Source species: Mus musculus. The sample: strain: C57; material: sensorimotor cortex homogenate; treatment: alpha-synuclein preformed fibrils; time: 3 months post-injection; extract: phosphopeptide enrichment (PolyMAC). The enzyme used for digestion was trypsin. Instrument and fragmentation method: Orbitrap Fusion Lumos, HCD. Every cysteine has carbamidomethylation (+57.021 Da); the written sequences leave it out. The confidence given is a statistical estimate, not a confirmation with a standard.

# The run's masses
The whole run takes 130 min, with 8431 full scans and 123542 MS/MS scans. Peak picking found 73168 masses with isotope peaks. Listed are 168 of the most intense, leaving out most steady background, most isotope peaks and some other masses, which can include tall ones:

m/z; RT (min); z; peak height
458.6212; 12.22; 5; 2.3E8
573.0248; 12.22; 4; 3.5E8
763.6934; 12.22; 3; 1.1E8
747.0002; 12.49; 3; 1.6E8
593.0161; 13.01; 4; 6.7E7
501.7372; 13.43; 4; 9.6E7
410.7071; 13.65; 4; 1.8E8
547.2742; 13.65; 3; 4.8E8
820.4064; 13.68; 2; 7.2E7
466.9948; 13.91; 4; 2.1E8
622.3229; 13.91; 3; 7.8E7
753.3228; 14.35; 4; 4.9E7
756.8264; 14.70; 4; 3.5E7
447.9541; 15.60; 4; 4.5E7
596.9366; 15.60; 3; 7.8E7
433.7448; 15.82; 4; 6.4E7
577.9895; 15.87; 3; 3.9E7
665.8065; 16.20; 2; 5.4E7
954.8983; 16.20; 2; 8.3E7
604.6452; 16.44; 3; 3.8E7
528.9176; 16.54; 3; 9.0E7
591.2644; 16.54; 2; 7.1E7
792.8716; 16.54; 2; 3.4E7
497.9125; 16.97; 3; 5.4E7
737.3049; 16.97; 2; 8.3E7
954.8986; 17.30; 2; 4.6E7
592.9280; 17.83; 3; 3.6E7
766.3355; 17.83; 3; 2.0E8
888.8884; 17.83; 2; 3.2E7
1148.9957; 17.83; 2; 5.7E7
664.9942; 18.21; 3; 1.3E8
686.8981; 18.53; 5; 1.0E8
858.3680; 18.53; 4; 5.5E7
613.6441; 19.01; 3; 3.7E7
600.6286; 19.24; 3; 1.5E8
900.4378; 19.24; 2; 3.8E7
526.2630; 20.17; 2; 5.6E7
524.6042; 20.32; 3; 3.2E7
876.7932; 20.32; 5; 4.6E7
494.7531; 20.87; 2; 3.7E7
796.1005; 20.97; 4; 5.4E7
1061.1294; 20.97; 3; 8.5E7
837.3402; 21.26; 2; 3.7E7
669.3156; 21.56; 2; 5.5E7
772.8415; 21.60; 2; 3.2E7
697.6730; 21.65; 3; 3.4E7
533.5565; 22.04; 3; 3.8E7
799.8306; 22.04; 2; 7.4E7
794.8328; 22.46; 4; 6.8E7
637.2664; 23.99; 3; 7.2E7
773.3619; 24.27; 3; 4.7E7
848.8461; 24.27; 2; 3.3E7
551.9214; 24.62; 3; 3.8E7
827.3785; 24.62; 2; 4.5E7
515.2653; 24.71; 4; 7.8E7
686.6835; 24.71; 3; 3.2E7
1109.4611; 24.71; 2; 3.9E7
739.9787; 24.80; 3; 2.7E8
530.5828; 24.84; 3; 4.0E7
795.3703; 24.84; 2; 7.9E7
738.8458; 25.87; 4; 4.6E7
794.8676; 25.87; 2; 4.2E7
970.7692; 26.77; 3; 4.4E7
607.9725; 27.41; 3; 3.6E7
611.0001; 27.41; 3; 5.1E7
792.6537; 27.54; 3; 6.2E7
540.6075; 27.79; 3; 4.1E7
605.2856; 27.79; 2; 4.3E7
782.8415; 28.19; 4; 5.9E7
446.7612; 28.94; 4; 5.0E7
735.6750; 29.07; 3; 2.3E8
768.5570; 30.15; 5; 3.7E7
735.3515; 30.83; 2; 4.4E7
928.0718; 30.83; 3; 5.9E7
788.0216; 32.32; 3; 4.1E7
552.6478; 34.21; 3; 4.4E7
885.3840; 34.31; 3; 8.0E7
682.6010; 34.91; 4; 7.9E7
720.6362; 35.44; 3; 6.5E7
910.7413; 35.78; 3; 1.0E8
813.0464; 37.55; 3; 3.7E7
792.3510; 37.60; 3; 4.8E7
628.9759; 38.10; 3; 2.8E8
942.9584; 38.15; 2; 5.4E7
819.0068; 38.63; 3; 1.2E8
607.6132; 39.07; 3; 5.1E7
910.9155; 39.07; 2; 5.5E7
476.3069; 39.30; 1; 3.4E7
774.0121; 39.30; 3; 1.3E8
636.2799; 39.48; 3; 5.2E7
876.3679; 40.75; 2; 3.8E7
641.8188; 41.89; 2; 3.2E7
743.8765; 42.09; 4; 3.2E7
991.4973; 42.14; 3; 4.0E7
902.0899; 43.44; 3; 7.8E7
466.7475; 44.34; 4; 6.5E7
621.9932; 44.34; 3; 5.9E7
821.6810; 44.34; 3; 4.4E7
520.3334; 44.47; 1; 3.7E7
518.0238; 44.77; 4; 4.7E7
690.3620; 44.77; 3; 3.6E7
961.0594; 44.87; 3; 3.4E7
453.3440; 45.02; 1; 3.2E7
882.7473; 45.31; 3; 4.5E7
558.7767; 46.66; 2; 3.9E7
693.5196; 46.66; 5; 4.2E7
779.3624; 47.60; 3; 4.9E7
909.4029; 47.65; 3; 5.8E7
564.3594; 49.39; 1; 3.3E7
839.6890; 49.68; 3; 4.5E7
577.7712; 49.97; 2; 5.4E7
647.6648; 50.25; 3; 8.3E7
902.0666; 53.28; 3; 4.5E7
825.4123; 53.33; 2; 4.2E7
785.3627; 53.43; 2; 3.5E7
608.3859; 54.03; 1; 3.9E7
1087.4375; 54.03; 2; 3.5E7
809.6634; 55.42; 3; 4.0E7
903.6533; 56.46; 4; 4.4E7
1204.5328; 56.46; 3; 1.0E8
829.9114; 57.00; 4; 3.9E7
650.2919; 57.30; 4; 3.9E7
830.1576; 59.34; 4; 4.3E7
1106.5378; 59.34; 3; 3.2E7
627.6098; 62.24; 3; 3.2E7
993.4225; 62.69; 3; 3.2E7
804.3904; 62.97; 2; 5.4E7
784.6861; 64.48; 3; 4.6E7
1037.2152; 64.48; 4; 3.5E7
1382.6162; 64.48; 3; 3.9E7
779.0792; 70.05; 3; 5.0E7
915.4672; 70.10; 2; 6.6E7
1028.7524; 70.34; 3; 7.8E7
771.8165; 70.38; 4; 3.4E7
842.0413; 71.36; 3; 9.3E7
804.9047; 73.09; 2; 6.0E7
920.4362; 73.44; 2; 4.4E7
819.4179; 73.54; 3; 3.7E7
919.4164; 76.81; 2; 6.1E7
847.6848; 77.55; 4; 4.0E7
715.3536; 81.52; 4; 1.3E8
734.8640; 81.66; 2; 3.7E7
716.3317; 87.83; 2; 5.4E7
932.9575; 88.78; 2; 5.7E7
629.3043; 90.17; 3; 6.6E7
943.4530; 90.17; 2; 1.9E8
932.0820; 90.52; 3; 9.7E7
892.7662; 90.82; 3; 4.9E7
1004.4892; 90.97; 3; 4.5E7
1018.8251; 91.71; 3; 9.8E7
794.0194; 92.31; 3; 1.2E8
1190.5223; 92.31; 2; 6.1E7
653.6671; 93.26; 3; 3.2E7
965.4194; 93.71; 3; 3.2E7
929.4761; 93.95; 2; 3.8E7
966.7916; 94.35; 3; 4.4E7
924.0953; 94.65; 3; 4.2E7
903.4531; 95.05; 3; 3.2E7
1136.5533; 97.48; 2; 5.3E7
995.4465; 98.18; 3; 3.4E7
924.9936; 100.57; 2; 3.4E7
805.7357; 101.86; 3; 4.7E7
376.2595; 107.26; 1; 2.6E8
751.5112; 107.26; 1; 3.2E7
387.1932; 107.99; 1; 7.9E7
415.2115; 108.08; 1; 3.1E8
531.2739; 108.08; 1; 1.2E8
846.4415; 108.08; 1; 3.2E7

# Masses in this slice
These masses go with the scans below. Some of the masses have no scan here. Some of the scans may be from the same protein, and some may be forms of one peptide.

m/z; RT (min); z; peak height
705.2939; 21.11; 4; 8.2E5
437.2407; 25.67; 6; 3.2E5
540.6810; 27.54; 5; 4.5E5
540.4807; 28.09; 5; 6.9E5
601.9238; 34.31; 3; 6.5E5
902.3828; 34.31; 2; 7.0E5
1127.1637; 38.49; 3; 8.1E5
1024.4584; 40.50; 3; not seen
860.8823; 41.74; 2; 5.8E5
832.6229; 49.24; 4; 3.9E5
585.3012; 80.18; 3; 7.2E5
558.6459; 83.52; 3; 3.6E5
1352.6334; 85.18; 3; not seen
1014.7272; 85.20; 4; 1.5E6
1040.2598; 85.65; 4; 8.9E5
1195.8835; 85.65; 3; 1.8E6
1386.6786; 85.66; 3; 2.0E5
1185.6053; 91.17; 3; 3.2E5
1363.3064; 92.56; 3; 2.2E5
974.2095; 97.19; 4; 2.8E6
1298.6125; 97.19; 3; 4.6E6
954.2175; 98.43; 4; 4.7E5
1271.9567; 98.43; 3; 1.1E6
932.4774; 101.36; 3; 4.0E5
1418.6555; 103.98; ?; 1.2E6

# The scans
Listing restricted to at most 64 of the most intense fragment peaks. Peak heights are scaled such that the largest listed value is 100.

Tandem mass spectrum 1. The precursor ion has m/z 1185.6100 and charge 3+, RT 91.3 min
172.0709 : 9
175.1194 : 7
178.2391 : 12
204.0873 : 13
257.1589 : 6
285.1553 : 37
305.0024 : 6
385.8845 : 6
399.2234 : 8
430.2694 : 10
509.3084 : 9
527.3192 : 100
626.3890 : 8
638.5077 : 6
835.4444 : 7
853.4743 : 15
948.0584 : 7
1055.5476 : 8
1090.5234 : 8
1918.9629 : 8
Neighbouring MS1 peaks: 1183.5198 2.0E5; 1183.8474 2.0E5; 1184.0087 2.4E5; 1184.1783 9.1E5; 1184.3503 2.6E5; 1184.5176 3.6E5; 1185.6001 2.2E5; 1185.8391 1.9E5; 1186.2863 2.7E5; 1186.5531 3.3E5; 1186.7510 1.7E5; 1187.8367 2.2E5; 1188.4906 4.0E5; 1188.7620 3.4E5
Proposed sequence: NGIYPLTAFGLPRPQQPQQEEVTS(ph)PVVPPSVK via the M+1 peak
ID confidence: tentative, 50%
Alternative assignments: NGIYPLTAFGLPRPQQPQQEEVT(ph)SPVVPPSVK via the M+1 peak - speculative, 5%
Positional isomers that this scan does not fully resolve.
Assigned peaks under the best match:
- b2, 172.07
- a3, 257.16
- b3, 285.16
- y4, 430.27
- y5-18, 509.31
- y5, 527.32
- y6, 626.39

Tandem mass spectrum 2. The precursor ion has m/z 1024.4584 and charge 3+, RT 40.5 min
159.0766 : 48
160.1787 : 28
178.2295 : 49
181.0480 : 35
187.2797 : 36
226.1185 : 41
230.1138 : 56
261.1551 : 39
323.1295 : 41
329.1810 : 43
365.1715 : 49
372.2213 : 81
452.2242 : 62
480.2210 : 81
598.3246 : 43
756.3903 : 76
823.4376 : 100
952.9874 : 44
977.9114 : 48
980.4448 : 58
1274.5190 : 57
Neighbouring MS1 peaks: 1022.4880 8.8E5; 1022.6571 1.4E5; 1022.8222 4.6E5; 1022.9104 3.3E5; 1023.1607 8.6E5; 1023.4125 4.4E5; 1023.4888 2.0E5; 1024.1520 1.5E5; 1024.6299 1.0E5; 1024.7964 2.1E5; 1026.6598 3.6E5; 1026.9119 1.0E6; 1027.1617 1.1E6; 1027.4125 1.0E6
Proposed sequence: SAAVLEEHAQEDTAQETHLSS(ph)PAESPQK via the M+1 peak
ID confidence: speculative, 30%
Alternative assignments: SAAVLEEHAQEDTAQETHLS(ph)SPAESPQK via the M+1 peak - speculative, 15%; SAAVLEEHAQEDTAQET(ph)HLSSPAESPQK via the M+1 peak - speculative, 5%
Positional isomers that this scan does not fully resolve.
Assigned peaks under the best match:
- b2, 159.08
- b3, 230.11
- b4, 329.18
- y3, 372.22
- y7, 756.39

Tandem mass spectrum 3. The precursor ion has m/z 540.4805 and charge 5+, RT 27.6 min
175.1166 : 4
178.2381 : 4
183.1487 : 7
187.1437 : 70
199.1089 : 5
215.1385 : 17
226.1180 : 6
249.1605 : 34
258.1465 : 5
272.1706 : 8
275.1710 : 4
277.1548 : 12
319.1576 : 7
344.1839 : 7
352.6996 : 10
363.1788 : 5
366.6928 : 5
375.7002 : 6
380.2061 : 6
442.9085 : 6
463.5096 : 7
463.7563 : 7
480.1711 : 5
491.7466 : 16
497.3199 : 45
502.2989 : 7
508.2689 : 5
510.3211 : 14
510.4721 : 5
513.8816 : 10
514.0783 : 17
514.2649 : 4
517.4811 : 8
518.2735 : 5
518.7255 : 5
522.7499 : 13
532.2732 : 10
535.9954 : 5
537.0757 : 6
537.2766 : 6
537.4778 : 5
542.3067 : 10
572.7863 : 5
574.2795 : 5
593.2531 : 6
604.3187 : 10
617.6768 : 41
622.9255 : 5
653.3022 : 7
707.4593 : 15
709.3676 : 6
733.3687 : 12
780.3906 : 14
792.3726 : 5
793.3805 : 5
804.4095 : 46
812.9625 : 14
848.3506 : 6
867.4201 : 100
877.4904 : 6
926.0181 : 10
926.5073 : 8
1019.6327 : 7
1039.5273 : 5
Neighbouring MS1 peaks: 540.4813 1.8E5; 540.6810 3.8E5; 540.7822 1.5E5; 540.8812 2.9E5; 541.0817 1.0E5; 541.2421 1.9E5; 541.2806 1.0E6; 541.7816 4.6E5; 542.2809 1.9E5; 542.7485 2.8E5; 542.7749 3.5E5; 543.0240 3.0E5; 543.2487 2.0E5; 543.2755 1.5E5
Proposed sequence: KGGHS(ph)STLPESFENKPSKPIPKPR
ID confidence: tentative, 40%
Alternative assignments: KGGHSS(ph)TLPESFENKPSKPIPKPR - speculative, 30%; KGGHSST(ph)LPESFENKPSKPIPKPR - speculative, 20%
Positional isomers that this scan does not fully resolve.
Assigned peaks under the best match:
- y1, 175.12
- b3-17, 226.12
- y4^2+, 249.16
- y2, 272.17
- b7-98^2+, 319.16
- b4-17, 363.18
- b8-98^2+, 375.70
- b4, 380.21
- y4, 497.32
- y9^2+, 510.32
- precursor-17^5+, 537.08
- precursor-17^5+ isotope, 537.28
- precursor-17^5+ 2nd isotope, 537.48
- y14^3+, 542.31
- y16^3+, 617.68
- y6, 707.46
- y14^2+, 812.96
- b8, 848.35
- y15^2+, 877.49
- y16^2+, 926.02
- y9, 1019.63

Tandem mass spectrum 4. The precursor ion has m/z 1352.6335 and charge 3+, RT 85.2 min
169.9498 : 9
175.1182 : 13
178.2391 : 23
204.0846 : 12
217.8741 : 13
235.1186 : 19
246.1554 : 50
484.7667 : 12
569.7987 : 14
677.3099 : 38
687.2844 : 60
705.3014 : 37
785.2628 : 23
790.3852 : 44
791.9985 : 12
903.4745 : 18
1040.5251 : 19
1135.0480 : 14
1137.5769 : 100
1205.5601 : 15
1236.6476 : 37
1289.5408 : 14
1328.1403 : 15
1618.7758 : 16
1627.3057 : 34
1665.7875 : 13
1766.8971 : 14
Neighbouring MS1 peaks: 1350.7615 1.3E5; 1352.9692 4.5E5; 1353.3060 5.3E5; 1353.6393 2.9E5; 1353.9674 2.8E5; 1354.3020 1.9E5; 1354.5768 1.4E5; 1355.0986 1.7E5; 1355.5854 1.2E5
Proposed sequence: EPS(ph)GNHTPPQLSPSLSQSTYTTGGSLDVPHIIMQGDAR
ID confidence: tentative, 55%
Alternative assignments: EPSGNHT(ph)PPQLSPSLSQSTYTTGGSLDVPHIIMQGDAR - speculative, 30%
Positional isomers that this scan does not fully resolve.
Assigned peaks under the best match:
- y1, 175.12
- internal-PH, 235.12
- y2, 246.16
- b7-18, 785.26
- y7, 790.39
- y8, 903.47
- y9, 1040.53
- y10, 1137.58
- y11, 1236.65
- y31^2+, 1627.31
- y17, 1766.90

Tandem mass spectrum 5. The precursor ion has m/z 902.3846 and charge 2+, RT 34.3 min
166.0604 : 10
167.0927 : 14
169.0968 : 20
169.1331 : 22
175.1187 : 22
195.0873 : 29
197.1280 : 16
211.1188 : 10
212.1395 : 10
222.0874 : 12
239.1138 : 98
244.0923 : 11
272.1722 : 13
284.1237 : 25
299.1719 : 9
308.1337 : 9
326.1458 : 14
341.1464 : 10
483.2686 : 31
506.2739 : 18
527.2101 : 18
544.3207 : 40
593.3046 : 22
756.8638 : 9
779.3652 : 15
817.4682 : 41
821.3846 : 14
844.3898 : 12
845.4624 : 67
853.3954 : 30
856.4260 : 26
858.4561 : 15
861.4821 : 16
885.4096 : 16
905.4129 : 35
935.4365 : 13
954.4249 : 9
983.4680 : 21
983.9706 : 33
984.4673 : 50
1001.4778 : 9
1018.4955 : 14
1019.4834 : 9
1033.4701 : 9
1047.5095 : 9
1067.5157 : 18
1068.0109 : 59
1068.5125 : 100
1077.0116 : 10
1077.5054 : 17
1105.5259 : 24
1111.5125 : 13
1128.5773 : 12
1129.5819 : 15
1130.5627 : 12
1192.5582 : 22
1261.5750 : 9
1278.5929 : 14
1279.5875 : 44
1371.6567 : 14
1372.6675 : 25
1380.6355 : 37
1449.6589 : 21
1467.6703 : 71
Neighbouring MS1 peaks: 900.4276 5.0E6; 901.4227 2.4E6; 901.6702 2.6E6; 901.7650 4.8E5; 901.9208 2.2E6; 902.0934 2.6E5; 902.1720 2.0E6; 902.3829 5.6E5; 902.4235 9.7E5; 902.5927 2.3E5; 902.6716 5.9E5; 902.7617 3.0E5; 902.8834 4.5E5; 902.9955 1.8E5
Proposed sequence: THSTSSSIGS(ph)GESPFSR
ID confidence: firm, 98%
Alternative assignments: -
Assigned peaks:
- y1, 175.12
- a2, 211.12
- b2, 239.11
- b3-18, 308.13
- b3, 326.15
- y4, 506.27
- y5, 593.30
- y7, 779.37
- precursor-98^2+, 853.40
- y9-98, 905.41
- y10-98, 1018.50
- y11-98, 1105.53
- y12-98, 1192.56
- y13-98, 1279.59
- y14-98, 1380.64
- y15-98, 1467.67

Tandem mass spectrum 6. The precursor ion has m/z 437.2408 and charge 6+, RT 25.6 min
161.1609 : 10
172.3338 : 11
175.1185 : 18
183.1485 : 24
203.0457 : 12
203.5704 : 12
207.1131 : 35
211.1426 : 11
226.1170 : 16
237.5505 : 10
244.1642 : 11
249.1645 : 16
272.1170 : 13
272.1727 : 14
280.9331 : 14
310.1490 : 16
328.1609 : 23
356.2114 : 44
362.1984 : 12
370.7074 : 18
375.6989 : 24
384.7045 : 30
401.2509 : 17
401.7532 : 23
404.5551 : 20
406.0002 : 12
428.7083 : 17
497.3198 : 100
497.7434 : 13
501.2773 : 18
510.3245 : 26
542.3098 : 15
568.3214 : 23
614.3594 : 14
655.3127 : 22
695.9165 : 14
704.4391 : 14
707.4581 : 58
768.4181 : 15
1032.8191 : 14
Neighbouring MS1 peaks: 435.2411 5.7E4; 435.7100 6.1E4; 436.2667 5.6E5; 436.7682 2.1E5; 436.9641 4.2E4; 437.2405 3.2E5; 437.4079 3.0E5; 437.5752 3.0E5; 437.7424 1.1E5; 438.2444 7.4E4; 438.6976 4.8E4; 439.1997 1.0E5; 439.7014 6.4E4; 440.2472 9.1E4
Proposed sequence: KGGHSSTLPESFENKPSKPIPKPR
ID confidence: good, 90%
Alternative assignments: -
Assigned peaks:
- y1, 175.12
- internal-LP-28, 183.15
- internal-LP, 211.14
- b3-17, 226.12
- y4^2+, 249.16
- y2, 272.17
- b7^2+, 328.16
- b4-18, 362.20
- b8-18^2+, 375.70
- b8^2+, 384.70
- y4, 497.32
- b10^2+, 497.74
- y9^2+, 510.32
- y14^3+, 542.31
- b7, 655.31
- y12^2+, 695.92
- y6, 707.46

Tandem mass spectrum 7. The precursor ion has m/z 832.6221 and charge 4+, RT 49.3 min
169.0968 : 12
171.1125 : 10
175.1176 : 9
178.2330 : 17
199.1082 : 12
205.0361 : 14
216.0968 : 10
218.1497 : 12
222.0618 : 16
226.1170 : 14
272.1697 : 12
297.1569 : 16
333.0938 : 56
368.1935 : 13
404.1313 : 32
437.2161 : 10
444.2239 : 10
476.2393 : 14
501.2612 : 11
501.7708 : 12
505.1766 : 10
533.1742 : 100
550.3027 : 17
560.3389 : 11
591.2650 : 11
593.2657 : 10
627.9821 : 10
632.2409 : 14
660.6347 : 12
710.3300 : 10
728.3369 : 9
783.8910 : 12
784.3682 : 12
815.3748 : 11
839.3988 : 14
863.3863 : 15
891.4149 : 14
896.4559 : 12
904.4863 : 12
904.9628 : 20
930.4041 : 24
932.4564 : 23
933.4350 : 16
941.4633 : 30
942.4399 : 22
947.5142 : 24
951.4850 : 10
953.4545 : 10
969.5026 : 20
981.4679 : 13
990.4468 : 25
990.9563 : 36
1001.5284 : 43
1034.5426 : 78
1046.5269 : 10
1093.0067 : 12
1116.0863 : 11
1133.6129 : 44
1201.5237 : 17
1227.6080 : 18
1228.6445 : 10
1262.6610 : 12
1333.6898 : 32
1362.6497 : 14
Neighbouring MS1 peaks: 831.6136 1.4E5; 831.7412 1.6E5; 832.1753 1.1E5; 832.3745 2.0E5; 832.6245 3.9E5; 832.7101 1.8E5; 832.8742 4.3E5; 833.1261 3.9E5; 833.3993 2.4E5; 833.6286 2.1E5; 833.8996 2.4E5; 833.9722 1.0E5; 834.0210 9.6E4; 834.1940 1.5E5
Proposed sequence: APQASICSDVDGFPTSQATS(ph)PEPGKKDEEAK
ID confidence: tentative, 60%
Alternative assignments: APQASICSDVDGFPTS(ph)QATSPEPGKKDEEAK - speculative, 20%; APQASICSDVDGFPTSQAT(ph)SPEPGKKDEEAK - speculative, 15%
Positional isomers that this scan does not fully resolve.
Assigned peaks under the best match:
- b2, 169.10
- y2, 218.15
- b3, 297.16
- b4, 368.19
- b5-18, 437.22
- y8-17^2+, 444.22
- y4, 476.24
- y9^2+, 501.26
- b6-18, 550.30
- y5, 591.27
- y18^3+, 660.63
- b7-18, 710.33
- b7, 728.34
- b8, 815.37
- y16^2+, 891.41
- y8, 904.49
- b9, 930.40
- y18-98^2+, 941.46
- y18^2+, 990.45
- y18^2+ isotope, 990.96
- y9, 1001.53
- b12, 1201.52
- y11, 1227.61

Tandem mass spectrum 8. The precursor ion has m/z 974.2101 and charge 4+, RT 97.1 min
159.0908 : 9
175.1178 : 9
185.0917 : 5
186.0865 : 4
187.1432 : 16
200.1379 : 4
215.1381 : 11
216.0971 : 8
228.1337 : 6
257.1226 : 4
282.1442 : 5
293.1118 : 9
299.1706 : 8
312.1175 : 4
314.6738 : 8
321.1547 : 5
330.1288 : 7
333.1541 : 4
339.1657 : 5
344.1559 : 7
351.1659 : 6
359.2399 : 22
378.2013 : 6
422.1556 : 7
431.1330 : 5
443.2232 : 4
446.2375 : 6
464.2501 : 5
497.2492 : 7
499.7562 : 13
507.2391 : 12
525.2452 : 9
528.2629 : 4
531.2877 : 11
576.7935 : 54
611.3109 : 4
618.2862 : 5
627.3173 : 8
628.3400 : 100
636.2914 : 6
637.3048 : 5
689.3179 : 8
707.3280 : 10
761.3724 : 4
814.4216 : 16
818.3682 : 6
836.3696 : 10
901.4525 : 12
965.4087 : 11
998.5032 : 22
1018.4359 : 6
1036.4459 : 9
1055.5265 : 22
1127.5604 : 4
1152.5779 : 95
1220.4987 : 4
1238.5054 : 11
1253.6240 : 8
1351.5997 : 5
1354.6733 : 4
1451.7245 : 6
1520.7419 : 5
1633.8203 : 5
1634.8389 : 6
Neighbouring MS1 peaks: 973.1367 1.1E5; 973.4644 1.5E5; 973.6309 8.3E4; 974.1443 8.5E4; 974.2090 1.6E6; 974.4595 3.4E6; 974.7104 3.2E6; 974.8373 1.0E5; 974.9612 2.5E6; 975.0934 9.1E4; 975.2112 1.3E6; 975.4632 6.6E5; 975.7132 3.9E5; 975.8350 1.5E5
Proposed sequence: TLYEEAEEASDISQQVANLAIS(ph)PTTPGPSWPGDALR
ID confidence: good, 90%
Alternative assignments: TLYEEAEEASDIS(ph)QQVANLAISPTTPGPSWPGDALR - speculative, 5%
Positional isomers that this scan does not fully resolve.
Assigned peaks under the best match:
- immonium W, 159.09
- y1, 175.12
- internal-PS, 185.09
- internal-AN, 186.09
- a2, 187.14
- internal-QV-28, 200.14
- b2, 215.14
- internal-SQ, 216.10
- internal-QV, 228.13
- internal-QQ, 257.12
- internal-YE, 293.11
- internal-QVA, 299.17
- internal-EEA-18, 312.12
- y6^2+, 314.67
- internal-EEA, 330.13
- internal-PGPS, 339.17
- internal-SQQ, 344.16
- y3, 359.24
- b3, 378.20
- internal-YEE, 422.16
- internal-SQQV, 443.22
- y9^2+, 499.76
- b4, 507.24
- internal-PGPSW, 525.25
- y10^2+, 528.26
- y5, 531.29
- y11^2+, 576.79
- y6-17, 611.31
- y12^2+, 627.32
- y6, 628.34
- b5, 636.29
- b6-18, 689.32
- b6, 707.33
- y7, 814.42
- b7, 836.37
- y8, 901.45
- b8, 965.41
- y9, 998.50
- b9-18, 1018.44
- b9, 1036.45
- y10, 1055.53
- y11, 1152.58
- b11-18, 1220.50
- b11, 1238.51
- y12, 1253.62
- b12, 1351.60
- y13, 1354.67
- y14, 1451.72
- y15-98, 1520.74
- y16-98, 1633.82

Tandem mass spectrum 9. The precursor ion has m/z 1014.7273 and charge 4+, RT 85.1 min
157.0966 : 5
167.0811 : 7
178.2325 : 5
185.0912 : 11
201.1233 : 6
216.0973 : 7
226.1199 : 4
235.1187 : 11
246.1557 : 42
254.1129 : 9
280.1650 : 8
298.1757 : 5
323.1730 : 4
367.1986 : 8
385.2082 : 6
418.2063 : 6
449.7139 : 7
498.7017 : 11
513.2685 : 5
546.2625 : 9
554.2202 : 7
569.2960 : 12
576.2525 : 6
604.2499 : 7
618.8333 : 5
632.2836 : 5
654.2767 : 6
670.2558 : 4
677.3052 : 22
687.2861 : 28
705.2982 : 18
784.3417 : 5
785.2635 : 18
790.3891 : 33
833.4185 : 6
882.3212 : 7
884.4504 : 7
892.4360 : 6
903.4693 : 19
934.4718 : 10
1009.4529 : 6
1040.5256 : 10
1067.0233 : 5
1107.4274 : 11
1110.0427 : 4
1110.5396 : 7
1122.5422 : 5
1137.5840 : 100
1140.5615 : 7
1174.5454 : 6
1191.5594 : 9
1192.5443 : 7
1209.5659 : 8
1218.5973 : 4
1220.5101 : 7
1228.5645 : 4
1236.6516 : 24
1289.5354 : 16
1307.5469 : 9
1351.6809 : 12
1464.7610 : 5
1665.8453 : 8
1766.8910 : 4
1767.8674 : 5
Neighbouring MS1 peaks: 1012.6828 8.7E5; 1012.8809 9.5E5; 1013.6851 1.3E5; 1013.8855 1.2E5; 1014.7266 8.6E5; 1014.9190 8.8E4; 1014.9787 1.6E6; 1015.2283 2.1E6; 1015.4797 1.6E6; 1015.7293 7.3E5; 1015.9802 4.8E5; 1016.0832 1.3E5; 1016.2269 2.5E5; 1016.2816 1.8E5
Proposed sequence: EPS(ph)GNHTPPQLSPSLSQSTYTTGGSLDVPHIIMQGDAR
ID confidence: fair, 70%
Alternative assignments: EPSGNHT(ph)PPQLSPSLSQSTYTTGGSLDVPHIIMQGDAR - speculative, 20%
Positional isomers that this scan does not fully resolve.
Assigned peaks under the best match:
- internal-SP-28, 157.10
- internal-SP-18, 167.08
- internal-SP, 185.09
- internal-LS, 201.12
- internal-SQ, 216.10
- internal-PQ, 226.12
- internal-PH, 235.12
- y2, 246.16
- internal-LSP-18, 280.17
- internal-LSP, 298.18
- internal-PPQ, 323.17
- internal-LSPS, 385.21
- y4, 418.21
- internal-PSLSQ, 513.27
- y5, 546.26
- b10-18^2+, 554.22
- y10^2+, 569.30
- b6-98, 604.25
- y11^2+, 618.83
- b12-18^2+, 654.28
- y6, 677.31
- b7-98, 705.30
- b7-18, 785.26
- y7, 790.39
- y16^2+, 833.42
- b8-18, 882.32
- y8, 903.47
- y18^2+, 934.47
- y9, 1040.53
- b10-18, 1107.43
- y21^2+, 1110.04
- y21^2+ isotope, 1110.54
- y10, 1137.58
- b11-18, 1220.51
- y11, 1236.65
- b12-18, 1307.55
- y12, 1351.68
- y13, 1464.76
- y16, 1665.85
- y17, 1766.89

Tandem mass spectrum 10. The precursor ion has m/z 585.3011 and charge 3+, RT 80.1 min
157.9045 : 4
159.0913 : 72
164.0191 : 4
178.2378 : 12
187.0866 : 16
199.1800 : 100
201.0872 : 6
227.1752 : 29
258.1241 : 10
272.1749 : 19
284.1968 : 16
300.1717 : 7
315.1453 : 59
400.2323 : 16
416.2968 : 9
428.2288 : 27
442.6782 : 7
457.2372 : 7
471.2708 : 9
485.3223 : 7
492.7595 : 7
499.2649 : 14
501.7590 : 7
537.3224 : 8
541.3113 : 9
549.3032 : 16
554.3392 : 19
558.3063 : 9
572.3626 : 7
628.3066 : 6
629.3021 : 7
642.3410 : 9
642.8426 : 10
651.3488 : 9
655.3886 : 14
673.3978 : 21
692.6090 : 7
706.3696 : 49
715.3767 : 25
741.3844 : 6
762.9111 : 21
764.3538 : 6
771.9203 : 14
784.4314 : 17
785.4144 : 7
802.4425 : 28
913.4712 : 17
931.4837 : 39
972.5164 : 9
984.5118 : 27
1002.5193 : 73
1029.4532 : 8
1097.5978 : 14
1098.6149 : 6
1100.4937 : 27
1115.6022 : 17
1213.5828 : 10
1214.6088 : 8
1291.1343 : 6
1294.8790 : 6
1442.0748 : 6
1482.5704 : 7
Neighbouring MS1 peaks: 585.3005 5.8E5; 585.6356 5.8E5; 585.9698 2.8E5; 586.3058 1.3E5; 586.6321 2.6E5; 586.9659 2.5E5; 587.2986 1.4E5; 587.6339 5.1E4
Proposed sequence: ILGAWLAEETSS(ph)LRK
ID confidence: fair, 80%
Alternative assignments: ILGAWLAEETS(ph)SLRK - speculative, 10%; ILGAWLAEET(ph)SSLRK - speculative, 5%
Positional isomers that this scan does not fully resolve.
Assigned peaks under the best match:
- immonium W, 159.09
- a2, 199.18
- internal-AE, 201.09
- b2, 227.18
- internal-AW, 258.12
- internal-WL-28, 272.17
- b3, 284.20
- internal-WL, 300.17
- internal-GAW, 315.15
- y3, 416.30
- internal-LGAW, 428.23
- y4-98, 485.32
- y9-98^2+, 501.76
- b5, 541.31
- y10-98^2+, 558.31
- y11-98^2+, 651.35
- y6-98, 673.40
- y13-98^2+, 715.38
- y13^2+, 764.35
- y14-98^2+, 771.92
- y7-98, 802.44
- y8-98, 931.48
- y9-98, 1002.52
- y8, 1029.45
- y9, 1100.49
- y10-98, 1115.60
- y10, 1213.58

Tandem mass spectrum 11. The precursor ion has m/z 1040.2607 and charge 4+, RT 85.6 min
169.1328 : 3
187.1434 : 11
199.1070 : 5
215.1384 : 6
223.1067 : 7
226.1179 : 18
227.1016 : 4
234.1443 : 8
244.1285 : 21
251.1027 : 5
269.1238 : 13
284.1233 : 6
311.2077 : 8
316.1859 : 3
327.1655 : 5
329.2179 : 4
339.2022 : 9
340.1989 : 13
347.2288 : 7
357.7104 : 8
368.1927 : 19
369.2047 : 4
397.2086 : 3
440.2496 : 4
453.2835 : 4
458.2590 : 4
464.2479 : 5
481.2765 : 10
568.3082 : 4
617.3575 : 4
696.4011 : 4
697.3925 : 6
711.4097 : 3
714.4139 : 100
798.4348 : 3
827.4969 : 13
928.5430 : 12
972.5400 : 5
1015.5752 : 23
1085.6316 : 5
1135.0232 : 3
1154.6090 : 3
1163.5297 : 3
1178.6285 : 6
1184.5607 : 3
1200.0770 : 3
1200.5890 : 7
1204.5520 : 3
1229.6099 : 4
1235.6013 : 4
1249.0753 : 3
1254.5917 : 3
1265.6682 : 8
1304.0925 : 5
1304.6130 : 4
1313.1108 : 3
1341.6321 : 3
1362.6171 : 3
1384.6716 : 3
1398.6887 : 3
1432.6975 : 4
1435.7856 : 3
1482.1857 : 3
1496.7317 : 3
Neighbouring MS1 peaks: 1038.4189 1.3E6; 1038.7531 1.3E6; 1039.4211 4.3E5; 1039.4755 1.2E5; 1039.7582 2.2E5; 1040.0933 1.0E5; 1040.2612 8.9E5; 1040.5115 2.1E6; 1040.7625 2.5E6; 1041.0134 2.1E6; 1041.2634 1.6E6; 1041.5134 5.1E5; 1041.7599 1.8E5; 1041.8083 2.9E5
Proposed sequence: AATITGTLSRIS(ph)LNDDEEEKGTNPEGLSYSTLPGNVISK
ID confidence: tentative, 55%
Alternative assignments: AATITGTLSRISLNDDEEEKGT(ph)NPEGLSYSTLPGNVISK - speculative, 20%; AATITGTLS(ph)RISLNDDEEEKGTNPEGLSYSTLPGNVISK - speculative, 10%; AATITGT(ph)LSRISLNDDEEEKGTNPEGLSYSTLPGNVISK - speculative, 5%
Positional isomers that this scan does not fully resolve.
Assigned peaks under the best match:
- internal-PE-28, 199.11
- y4-17^2+, 215.14
- internal-SY-28, 223.11
- b3-18, 226.12
- internal-PE, 227.10
- y2, 234.14
- b3, 244.13
- internal-SY, 251.10
- internal-PGN, 269.12
- internal-PEG, 284.12
- internal-TIT, 316.19
- y3-18, 329.22
- b4-18, 339.20
- y3, 347.23
- y7^2+, 357.71
- internal-PGNV, 368.19
- internal-PEGL, 397.21
- b5-18, 440.25
- b5, 458.26
- internal-PGNVI, 481.28
- internal-PGNVIS, 568.31
- y6, 617.36
- y7-18, 696.40
- y7-17, 697.39
- b8-18, 711.41
- y7, 714.41
- b9-18, 798.43
- y8, 827.50
- y9, 928.54
- b10, 972.54
- y10, 1015.58
- b11, 1085.63
- y11, 1178.63
- b23-98^2+, 1200.08
- b23-98^2+ isotope, 1200.59
- b12-17, 1235.60
- b23^2+, 1249.08
- y12, 1265.67
- b26-98^2+, 1341.63
- y14, 1435.79
- b28-17^2+, 1482.19

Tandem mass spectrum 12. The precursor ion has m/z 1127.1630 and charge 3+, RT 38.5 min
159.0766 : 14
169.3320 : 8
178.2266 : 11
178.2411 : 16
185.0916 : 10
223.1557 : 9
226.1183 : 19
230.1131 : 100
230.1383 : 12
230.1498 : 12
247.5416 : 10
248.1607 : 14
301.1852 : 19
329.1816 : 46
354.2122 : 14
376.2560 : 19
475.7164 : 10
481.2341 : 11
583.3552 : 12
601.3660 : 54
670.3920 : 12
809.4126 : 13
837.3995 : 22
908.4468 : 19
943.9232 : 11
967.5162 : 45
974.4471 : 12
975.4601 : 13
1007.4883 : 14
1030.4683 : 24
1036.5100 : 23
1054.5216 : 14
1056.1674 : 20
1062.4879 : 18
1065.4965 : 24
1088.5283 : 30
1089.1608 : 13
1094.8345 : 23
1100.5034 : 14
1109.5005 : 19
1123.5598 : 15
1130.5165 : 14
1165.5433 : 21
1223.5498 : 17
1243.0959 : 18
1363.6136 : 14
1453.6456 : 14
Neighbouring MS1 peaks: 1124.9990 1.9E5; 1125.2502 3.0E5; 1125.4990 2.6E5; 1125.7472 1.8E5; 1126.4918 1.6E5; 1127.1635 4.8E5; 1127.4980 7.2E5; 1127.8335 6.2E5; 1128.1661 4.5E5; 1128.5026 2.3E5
Proposed sequence: SAAVLEEHAQEDTAQETHLSS(ph)PAES(ph)PQKTK
ID confidence: fair, 80%
Alternative assignments: -
Assigned peaks:
- b2, 159.08
- internal-PQ, 226.12
- b3, 230.11
- y2-18, 230.15
- y2, 248.16
- y5^2+, 301.19
- b4, 329.18
- internal-PQK, 354.21
- y3, 376.26
- y8-18^2+, 475.72
- y5-18, 583.36
- y5, 601.37
- y6-98, 670.39
- a8, 809.41
- b8, 837.40
- b9, 908.45
- y9-98, 967.52
- b18^2+, 974.45
- b10, 1036.51
- y9, 1065.50
- b11, 1165.54
- b13-18, 1363.61
- b27-98^2+, 1453.65

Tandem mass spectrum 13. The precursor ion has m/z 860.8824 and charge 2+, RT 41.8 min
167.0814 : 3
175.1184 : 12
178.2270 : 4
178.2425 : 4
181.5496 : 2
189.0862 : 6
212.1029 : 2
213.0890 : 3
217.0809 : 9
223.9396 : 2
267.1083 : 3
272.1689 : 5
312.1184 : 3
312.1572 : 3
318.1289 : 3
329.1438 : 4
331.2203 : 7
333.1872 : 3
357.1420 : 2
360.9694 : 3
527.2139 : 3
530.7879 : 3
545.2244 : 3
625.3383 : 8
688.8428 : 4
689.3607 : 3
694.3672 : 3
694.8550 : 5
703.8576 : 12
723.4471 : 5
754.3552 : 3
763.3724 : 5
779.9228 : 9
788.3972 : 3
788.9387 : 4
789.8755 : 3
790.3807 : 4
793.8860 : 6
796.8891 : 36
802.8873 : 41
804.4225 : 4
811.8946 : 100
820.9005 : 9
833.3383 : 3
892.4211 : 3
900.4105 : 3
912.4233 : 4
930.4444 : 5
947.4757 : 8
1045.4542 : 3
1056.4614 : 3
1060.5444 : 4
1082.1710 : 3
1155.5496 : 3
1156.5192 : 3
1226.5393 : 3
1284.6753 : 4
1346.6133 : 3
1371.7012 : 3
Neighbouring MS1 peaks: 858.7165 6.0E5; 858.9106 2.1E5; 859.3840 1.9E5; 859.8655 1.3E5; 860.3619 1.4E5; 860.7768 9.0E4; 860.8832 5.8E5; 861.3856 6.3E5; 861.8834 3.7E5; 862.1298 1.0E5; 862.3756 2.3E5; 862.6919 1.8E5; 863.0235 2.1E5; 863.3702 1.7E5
Proposed sequence: SETGSTISMSS(ph)LERR
ID confidence: tentative, 40%
Alternative assignments: SETGSTISMS(ph)SLERR - speculative, 35%; SETGSTIS(ph)MSSLERR - speculative, 20%
Positional isomers that this scan does not fully resolve.
Assigned peaks under the best match:
- y1, 175.12
- a2, 189.09
- b2, 217.08
- b3, 318.13
- y2, 331.22
- b4-18, 357.14
- y9-98^2+, 530.79
- b6-18, 545.22
- y13-98^2+, 703.86
- precursor-98^2+, 811.89
- y8-98, 947.48
- y8, 1045.45
- y9-98, 1060.54
- y11, 1346.61

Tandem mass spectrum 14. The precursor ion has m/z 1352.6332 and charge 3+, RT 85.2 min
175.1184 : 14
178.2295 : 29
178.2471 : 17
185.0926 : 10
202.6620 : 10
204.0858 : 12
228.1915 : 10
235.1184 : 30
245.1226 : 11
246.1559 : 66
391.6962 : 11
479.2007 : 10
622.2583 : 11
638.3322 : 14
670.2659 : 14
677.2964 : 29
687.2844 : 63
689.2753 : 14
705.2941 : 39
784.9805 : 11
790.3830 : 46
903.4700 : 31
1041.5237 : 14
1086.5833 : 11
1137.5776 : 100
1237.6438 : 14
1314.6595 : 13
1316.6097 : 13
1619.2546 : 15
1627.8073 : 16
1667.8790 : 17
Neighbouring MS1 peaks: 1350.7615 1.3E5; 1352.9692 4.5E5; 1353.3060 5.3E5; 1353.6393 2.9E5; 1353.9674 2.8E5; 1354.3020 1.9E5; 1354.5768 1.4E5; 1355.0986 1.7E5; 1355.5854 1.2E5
Proposed sequence: EPSGNHTPPQLS(ph)PSLSQSTYTTGGSLDVPHIIMQGDAR
ID confidence: speculative, 20%
Alternative assignments: EPSGNHT(ph)PPQLSPSLSQSTYTTGGSLDVPHIIMQGDAR - speculative, 15%
Positional isomers that this scan does not fully resolve.
Assigned peaks under the best match:
- y1, 175.12
- internal-PS, 185.09
- internal-PH, 235.12
- y2, 246.16
- b6, 622.26
- y6, 677.30
- b7-18, 705.29
- y7, 790.38
- y8, 903.47
- y10, 1137.58

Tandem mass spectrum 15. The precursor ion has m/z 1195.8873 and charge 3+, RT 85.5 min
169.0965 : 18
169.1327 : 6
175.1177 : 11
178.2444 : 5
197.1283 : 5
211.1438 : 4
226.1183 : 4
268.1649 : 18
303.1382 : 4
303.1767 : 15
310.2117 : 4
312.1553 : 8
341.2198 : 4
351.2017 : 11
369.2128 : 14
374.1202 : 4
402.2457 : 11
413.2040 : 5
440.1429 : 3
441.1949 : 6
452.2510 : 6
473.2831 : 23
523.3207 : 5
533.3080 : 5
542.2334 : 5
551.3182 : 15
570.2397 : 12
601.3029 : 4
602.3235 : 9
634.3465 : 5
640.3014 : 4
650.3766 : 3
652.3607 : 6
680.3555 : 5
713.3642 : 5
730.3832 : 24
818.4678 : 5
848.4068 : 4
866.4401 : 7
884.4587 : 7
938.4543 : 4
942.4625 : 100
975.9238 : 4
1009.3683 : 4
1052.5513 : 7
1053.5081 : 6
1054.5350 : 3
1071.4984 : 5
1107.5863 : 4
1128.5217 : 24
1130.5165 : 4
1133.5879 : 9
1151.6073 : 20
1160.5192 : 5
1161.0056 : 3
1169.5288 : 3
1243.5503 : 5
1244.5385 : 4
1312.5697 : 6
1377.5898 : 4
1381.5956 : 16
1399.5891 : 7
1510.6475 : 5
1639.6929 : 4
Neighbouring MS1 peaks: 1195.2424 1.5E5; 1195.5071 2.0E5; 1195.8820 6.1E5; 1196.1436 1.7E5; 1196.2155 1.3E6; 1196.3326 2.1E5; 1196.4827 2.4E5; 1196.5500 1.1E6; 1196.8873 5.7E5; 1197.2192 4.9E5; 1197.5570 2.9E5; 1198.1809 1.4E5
Proposed sequence: GPSPLVTMTPAVPAVTPVDEESS(ph)DGEPDQEAVQR
ID confidence: fair, 75%
Alternative assignments: GPSPLVTMTPAVPAVTPVDEES(ph)SDGEPDQEAVQR - speculative, 15%; GPSPLVTMTPAVPAVT(ph)PVDEESSDGEPDQEAVQR - speculative, 5%
Positional isomers that this scan does not fully resolve.
Assigned peaks under the best match:
- internal-PA, 169.10
- internal-VP-28, 169.13
- y1, 175.12
- internal-VP, 197.13
- internal-PL, 211.14
- internal-PAV, 268.16
- y2, 303.18
- internal-PLV, 310.21
- internal-PVD, 312.16
- internal-TPAV, 369.21
- internal-DEE, 374.12
- y3, 402.25
- internal-TPVD, 413.20
- internal-PVDE, 441.19
- b5, 452.25
- y4, 473.28
- a6, 523.32
- b6-18, 533.31
- b6, 551.32
- internal-PVDEE, 570.24
- y5, 602.32
- b7-18, 634.35
- b7, 652.36
- y6-17, 713.36
- y6, 730.38
- b9-18, 866.44
- b9, 884.46
- y8, 942.46
- b11, 1052.55
- y9-18, 1053.51
- y9, 1071.50
- y10, 1128.52
- b12-18, 1133.59
- b12, 1151.61
- y11, 1243.55
- y12-98, 1312.57
- y13-98, 1399.59

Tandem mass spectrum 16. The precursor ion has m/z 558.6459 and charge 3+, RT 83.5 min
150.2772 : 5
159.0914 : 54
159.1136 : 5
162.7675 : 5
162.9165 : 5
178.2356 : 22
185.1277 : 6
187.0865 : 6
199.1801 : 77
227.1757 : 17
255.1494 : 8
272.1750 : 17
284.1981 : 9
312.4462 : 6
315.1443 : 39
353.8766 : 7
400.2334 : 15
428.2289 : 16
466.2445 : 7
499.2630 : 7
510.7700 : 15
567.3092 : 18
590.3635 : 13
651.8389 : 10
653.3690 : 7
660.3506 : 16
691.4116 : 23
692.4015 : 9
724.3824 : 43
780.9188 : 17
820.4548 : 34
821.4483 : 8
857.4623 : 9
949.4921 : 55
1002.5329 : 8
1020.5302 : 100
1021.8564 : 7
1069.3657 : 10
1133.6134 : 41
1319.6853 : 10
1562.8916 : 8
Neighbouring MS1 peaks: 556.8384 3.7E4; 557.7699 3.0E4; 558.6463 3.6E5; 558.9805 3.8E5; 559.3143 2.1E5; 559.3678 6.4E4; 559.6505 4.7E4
Proposed sequence: ILGAWLAEETSSLRK
ID confidence: firm, 99%
Alternative assignments: -
Assigned peaks:
- immonium W, 159.09
- internal-LA, 185.13
- a2, 199.18
- b2, 227.18
- b3, 284.20
- internal-GAW, 315.14
- internal-LGAW, 428.23
- y8-18^2+, 466.24
- y9^2+, 510.77
- y10^2+, 567.31
- y5, 590.36
- y11-17^2+, 651.84
- y11^2+, 660.35
- y6, 691.41
- y13^2+, 724.38
- y14^2+, 780.92
- y7, 820.45
- y8, 949.49
- y9-18, 1002.53
- y9, 1020.53
- y10, 1133.61
- y11, 1319.69

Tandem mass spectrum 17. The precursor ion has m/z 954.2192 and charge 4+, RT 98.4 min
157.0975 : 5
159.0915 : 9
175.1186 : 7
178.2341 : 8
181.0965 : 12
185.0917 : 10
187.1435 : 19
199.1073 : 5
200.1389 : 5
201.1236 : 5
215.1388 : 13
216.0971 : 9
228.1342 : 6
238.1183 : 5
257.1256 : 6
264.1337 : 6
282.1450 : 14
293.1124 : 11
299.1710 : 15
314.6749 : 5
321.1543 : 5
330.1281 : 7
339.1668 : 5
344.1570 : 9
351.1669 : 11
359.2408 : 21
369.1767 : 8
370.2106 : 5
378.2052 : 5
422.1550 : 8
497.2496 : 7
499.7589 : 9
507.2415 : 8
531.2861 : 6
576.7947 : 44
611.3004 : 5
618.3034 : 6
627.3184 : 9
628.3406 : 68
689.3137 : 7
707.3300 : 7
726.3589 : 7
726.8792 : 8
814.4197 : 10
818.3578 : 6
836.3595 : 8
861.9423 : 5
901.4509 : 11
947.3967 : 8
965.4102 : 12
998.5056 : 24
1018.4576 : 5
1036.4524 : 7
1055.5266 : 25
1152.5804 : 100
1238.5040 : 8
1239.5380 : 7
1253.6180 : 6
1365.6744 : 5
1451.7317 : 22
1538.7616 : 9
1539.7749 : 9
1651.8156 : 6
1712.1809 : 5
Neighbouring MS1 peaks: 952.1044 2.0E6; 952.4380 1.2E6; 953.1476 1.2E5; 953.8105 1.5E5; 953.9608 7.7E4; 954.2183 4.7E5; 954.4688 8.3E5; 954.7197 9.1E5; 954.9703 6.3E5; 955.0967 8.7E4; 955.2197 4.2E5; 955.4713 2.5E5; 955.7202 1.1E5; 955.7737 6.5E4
Against scan 8, the neutral mass is about 79.96 Da lighter. The peaks in common include scan 8's y9, y9^2+, y10, y11, y11^2+, y12, y12^2+ and y14.
Proposed sequence: TLYEEAEEASDISQQVANLAISPTTPGPSWPGDALR
ID confidence: firm, 99%
Alternative assignments: -
Assigned peaks:
- internal-SP-28, 157.10
- immonium W, 159.09
- y1, 175.12
- internal-PT-18, 181.10
- internal-SP, 185.09
- a2, 187.14
- internal-PT, 199.11
- internal-QV-28, 200.14
- internal-IS, 201.12
- b2, 215.14
- internal-SQ, 216.10
- internal-QV, 228.13
- internal-QQ, 257.13
- internal-YE, 293.11
- internal-QVA, 299.17
- y6^2+, 314.67
- internal-EEA, 330.13
- internal-PGPS, 339.17
- internal-SQQ, 344.16
- y3, 359.24
- internal-ANLA, 370.21
- b3, 378.21
- internal-YEE, 422.16
- y9^2+, 499.76
- b4, 507.24
- y5, 531.29
- y11^2+, 576.79
- y12-18^2+, 618.30
- y12^2+, 627.32
- y6, 628.34
- b6-18, 689.31
- b6, 707.33
- y14^2+, 726.36
- y7, 814.42
- b7-18, 818.36
- b7, 836.36
- y17^2+, 861.94
- y8, 901.45
- b8-18, 947.40
- b8, 965.41
- y9, 998.51
- b9, 1036.45
- y10, 1055.53
- y11, 1152.58
- b11, 1238.50
- y12, 1253.62
- y14, 1451.73
- y15, 1538.76
- y15 isotope, 1539.77

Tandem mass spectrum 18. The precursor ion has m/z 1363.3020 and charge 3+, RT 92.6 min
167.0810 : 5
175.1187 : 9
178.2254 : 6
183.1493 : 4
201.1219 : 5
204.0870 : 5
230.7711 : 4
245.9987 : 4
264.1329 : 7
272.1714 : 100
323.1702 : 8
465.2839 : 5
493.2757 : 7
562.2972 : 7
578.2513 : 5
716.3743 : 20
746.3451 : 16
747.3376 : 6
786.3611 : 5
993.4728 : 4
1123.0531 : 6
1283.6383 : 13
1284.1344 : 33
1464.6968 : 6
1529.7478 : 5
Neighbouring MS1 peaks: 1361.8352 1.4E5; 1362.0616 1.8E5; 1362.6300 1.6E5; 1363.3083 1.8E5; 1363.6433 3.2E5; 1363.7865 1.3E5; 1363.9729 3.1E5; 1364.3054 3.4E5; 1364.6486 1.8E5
Proposed sequence: DLYDAMPGS(ph)PPQGLPPQPYPIATHGGSIQYIPFDDPR
ID confidence: tentative, 55%
Alternative assignments: -
Assigned peaks:
- y1, 175.12
- a2, 201.12
- y2, 272.17
- internal-PPQ, 323.17
- internal-PPQGL, 493.28
- y6, 746.35
- y23^2+, 1283.64
- y23^2+ isotope, 1284.13
- y13, 1464.70

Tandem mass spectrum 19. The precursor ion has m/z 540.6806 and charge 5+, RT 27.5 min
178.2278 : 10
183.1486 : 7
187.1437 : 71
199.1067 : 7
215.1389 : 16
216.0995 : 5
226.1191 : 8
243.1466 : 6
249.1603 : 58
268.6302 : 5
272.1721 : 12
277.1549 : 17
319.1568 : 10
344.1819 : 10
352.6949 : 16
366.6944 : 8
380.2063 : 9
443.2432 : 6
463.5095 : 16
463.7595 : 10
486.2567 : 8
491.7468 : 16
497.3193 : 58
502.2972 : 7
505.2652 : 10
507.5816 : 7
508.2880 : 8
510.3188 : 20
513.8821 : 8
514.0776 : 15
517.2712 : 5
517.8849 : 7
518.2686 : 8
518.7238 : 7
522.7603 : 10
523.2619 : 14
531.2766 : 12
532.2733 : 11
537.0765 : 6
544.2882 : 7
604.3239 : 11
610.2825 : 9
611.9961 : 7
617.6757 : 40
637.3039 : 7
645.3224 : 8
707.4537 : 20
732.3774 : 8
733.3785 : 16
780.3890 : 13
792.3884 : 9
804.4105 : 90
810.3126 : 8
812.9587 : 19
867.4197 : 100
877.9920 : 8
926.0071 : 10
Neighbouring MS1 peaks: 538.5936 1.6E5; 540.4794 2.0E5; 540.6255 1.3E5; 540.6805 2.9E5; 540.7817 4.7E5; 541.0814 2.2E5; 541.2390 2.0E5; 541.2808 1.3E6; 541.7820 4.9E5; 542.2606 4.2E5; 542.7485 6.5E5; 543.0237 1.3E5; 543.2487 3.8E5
Proposed sequence: KGGHS(ph)STLPESFENKPSKPIPKPR via the M+1 peak
ID confidence: tentative, 40%
Alternative assignments: KGGHSS(ph)TLPESFENKPSKPIPKPR via the M+1 peak - speculative, 30%; KGGHSST(ph)LPESFENKPSKPIPKPR via the M+1 peak - speculative, 20%
Positional isomers that this scan does not fully resolve.
Assigned peaks under the best match:
- b3-17, 226.12
- b3, 243.15
- y4^2+, 249.16
- b6-98^2+, 268.63
- y2, 272.17
- b7-98^2+, 319.16
- b4, 380.21
- y4, 497.32
- y9^2+, 510.32
- b14^3+, 517.88
- precursor-17^5+, 537.08
- y16^3+, 617.68
- b7-98, 637.30
- y6, 707.45
- y14^2+, 812.96
- y16^2+, 926.01

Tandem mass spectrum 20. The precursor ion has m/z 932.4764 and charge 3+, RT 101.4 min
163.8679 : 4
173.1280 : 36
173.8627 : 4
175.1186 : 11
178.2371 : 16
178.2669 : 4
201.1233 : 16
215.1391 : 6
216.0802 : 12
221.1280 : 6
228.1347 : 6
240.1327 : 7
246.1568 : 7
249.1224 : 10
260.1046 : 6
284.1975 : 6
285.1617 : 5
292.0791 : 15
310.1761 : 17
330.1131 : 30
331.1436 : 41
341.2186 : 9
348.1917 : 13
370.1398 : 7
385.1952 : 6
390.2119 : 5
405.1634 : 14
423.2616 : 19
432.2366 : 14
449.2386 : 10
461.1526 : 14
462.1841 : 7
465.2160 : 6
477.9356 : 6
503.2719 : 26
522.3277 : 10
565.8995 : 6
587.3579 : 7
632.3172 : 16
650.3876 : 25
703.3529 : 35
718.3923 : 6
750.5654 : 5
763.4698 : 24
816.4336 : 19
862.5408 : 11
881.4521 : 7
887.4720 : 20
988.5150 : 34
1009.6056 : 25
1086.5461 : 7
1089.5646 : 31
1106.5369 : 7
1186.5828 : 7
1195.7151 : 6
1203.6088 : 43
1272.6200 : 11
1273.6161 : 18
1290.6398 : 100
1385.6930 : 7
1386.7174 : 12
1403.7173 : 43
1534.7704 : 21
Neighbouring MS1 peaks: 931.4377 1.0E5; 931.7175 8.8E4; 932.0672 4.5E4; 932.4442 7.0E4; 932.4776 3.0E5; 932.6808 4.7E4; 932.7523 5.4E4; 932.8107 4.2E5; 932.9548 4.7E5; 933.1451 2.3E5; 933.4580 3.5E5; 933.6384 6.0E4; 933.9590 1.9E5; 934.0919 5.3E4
Proposed sequence: SIFTPVS(ph)SKELDESSVFVLGAVLYK
ID confidence: speculative, 35%
Alternative assignments: SIFTPVSS(ph)KELDESSVFVLGAVLYK - speculative, 25%; SIFTPVSSKELDES(ph)SVFVLGAVLYK - speculative, 20%; SIFT(ph)PVSSKELDESSVFVLGAVLYK - speculative, 5%
Positional isomers that this scan does not fully resolve.
Assigned peaks under the best match:
- a2, 173.13
- b2, 201.12
- internal-GAV, 228.13
- internal-AVL, 284.20
- y2, 310.18
- internal-VLGA, 341.22
- b3, 348.19
- y3, 423.26
- b4, 449.24
- y4, 522.33
- y6, 650.39
- y7, 763.47
- y8, 862.54
- y9, 1009.61
- y11, 1195.72
Apparently also in the isolation window: AVCMLSNTTAIAEAWAR (2+), giving y1 175.12, y2 246.16, b3 331.14, y3 432.24, b4 462.18, y4 503.27, y5 632.32, y6 703.35, y7 816.43, y8 887.47, y9 988.52, y10 1089.56, y11 1203.61, y12 1290.64, y14 1534.77

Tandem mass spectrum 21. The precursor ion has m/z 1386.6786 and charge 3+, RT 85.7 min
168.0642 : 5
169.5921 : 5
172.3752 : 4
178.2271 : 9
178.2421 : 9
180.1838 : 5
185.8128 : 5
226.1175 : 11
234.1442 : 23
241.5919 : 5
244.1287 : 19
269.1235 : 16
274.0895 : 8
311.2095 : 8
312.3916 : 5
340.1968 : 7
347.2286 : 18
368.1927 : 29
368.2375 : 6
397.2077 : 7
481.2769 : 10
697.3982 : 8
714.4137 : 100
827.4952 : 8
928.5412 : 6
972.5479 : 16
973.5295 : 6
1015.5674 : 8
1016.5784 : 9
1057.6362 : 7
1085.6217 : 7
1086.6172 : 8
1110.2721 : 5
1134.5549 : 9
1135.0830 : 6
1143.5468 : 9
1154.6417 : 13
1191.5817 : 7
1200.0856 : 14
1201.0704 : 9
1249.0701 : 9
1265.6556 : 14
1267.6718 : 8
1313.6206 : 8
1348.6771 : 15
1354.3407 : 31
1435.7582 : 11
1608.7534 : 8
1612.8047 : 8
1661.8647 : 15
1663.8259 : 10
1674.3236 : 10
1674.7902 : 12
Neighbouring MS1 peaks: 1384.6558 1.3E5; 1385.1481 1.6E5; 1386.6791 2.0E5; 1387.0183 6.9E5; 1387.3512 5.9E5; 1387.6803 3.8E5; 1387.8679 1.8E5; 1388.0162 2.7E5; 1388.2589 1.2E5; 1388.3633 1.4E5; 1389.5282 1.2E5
Proposed sequence: AATITGTLSRIS(ph)LNDDEEEKGTNPEGLSYSTLPGNVISK
ID confidence: fair, 75%
Alternative assignments: -
Assigned peaks:
- b3-18, 226.12
- y2, 234.14
- b3, 244.13
- internal-PGN, 269.12
- y3, 347.23
- internal-PGNV, 368.19
- internal-PEGL, 397.21
- internal-PGNVI, 481.28
- y7-17, 697.40
- y7, 714.41
- y8, 827.50
- y9, 928.54
- b10, 972.55
- y10, 1015.57
- y10 isotope, 1016.58
- a11, 1057.64
- b11, 1085.62
- b11 isotope, 1086.62
- b12-98, 1154.64
- b23-98^2+, 1200.09
- b23^2+, 1249.07
- y12, 1265.66
- b13-17, 1348.68
- y14, 1435.76
- y16, 1661.86

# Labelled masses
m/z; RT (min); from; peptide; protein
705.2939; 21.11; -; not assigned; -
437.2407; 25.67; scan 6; KGGHSSTLPESFENKPSKPIPKPR; Anks1b
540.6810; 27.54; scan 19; KGGHS(ph)STLPESFENKPSKPIPKPR via the M+1 peak (site uncertain); Anks1b
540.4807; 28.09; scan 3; KGGHS(ph)STLPESFENKPSKPIPKPR (site uncertain); Anks1b
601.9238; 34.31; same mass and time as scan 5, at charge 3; THSTSSSIGS(ph)GESPFSR; Ndrg3
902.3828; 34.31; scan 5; THSTSSSIGS(ph)GESPFSR; Ndrg3
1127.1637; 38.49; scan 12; SAAVLEEHAQEDTAQETHLSS(ph)PAES(ph)PQKTK (uncertain); Anks1b, if the peptide is right
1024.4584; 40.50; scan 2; SAAVLEEHAQEDTAQETHLSS(ph)PAESPQK via the M+1 peak (only a guess); Anks1b, if the peptide is right
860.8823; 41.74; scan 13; SETGSTISMSS(ph)LERR (site uncertain); Adgrb3
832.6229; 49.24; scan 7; APQASICSDVDGFPTSQATS(ph)PEPGKKDEEAK (site uncertain); Jcad
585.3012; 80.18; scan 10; ILGAWLAEETSS(ph)LRK (site uncertain); Ncdn
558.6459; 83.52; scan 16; ILGAWLAEETSSLRK; Ncdn
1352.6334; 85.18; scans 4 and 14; EPS(ph)GNHTPPQLSPSLSQSTYTTGGSLDVPHIIMQGDAR (site uncertain); Anks1b
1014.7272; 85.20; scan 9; EPS(ph)GNHTPPQLSPSLSQSTYTTGGSLDVPHIIMQGDAR (site uncertain); Anks1b
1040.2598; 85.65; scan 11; AATITGTLSRIS(ph)LNDDEEEKGTNPEGLSYSTLPGNVISK (site uncertain); Adgrb3
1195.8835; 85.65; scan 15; GPSPLVTMTPAVPAVTPVDEESS(ph)DGEPDQEAVQR (site uncertain); Sik3
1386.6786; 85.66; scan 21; AATITGTLSRIS(ph)LNDDEEEKGTNPEGLSYSTLPGNVISK (uncertain); Adgrb3, if the peptide is right
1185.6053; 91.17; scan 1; NGIYPLTAFGLPRPQQPQQEEVTS(ph)PVVPPSVK via the M+1 peak (only a guess); Nrbp1, if the peptide is right
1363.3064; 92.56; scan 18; DLYDAMPGS(ph)PPQGLPPQPYPIATHGGSIQYIPFDDPR (uncertain); Jcad, if the peptide is right
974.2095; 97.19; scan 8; TLYEEAEEASDISQQVANLAIS(ph)PTTPGPSWPGDALR (site uncertain); Ncdn
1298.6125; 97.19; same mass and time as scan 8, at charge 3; TLYEEAEEASDISQQVANLAIS(ph)PTTPGPSWPGDALR (site uncertain); Ncdn
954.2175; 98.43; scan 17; TLYEEAEEASDISQQVANLAISPTTPGPSWPGDALR; Ncdn
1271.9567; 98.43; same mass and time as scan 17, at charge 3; TLYEEAEEASDISQQVANLAISPTTPGPSWPGDALR; Ncdn
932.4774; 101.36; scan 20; SIFTPVS(ph)SKELDESSVFVLGAVLYK (site uncertain); Adgrb3
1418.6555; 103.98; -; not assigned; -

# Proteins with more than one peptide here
- Scans 3, 4, 6, 9 and 19: 2 peptides of Ankyrin repeat and sterile alpha motif domain-containing protein 1B (Anks1b, Q8BIZ1). These scans cover residues 962-999 and 1193-1216 of its 1259 residues. Scans 2, 12 and 14 may belong here too.
- Scans 8, 10, 16 and 17: 2 peptides of Neurochondrin (Ncdn, Q9Z0E0). These scans cover residues 398-412 and 427-462 of its 729 residues.
- Scans 11, 13 and 20: 3 peptides of Adhesion G protein-coupled receptor B3 (Adgrb3, Q80ZF8). These scans cover residues 744-768, 1209-1247 and 1401-1415 of its 1522 residues. Scan 21 may belong here too.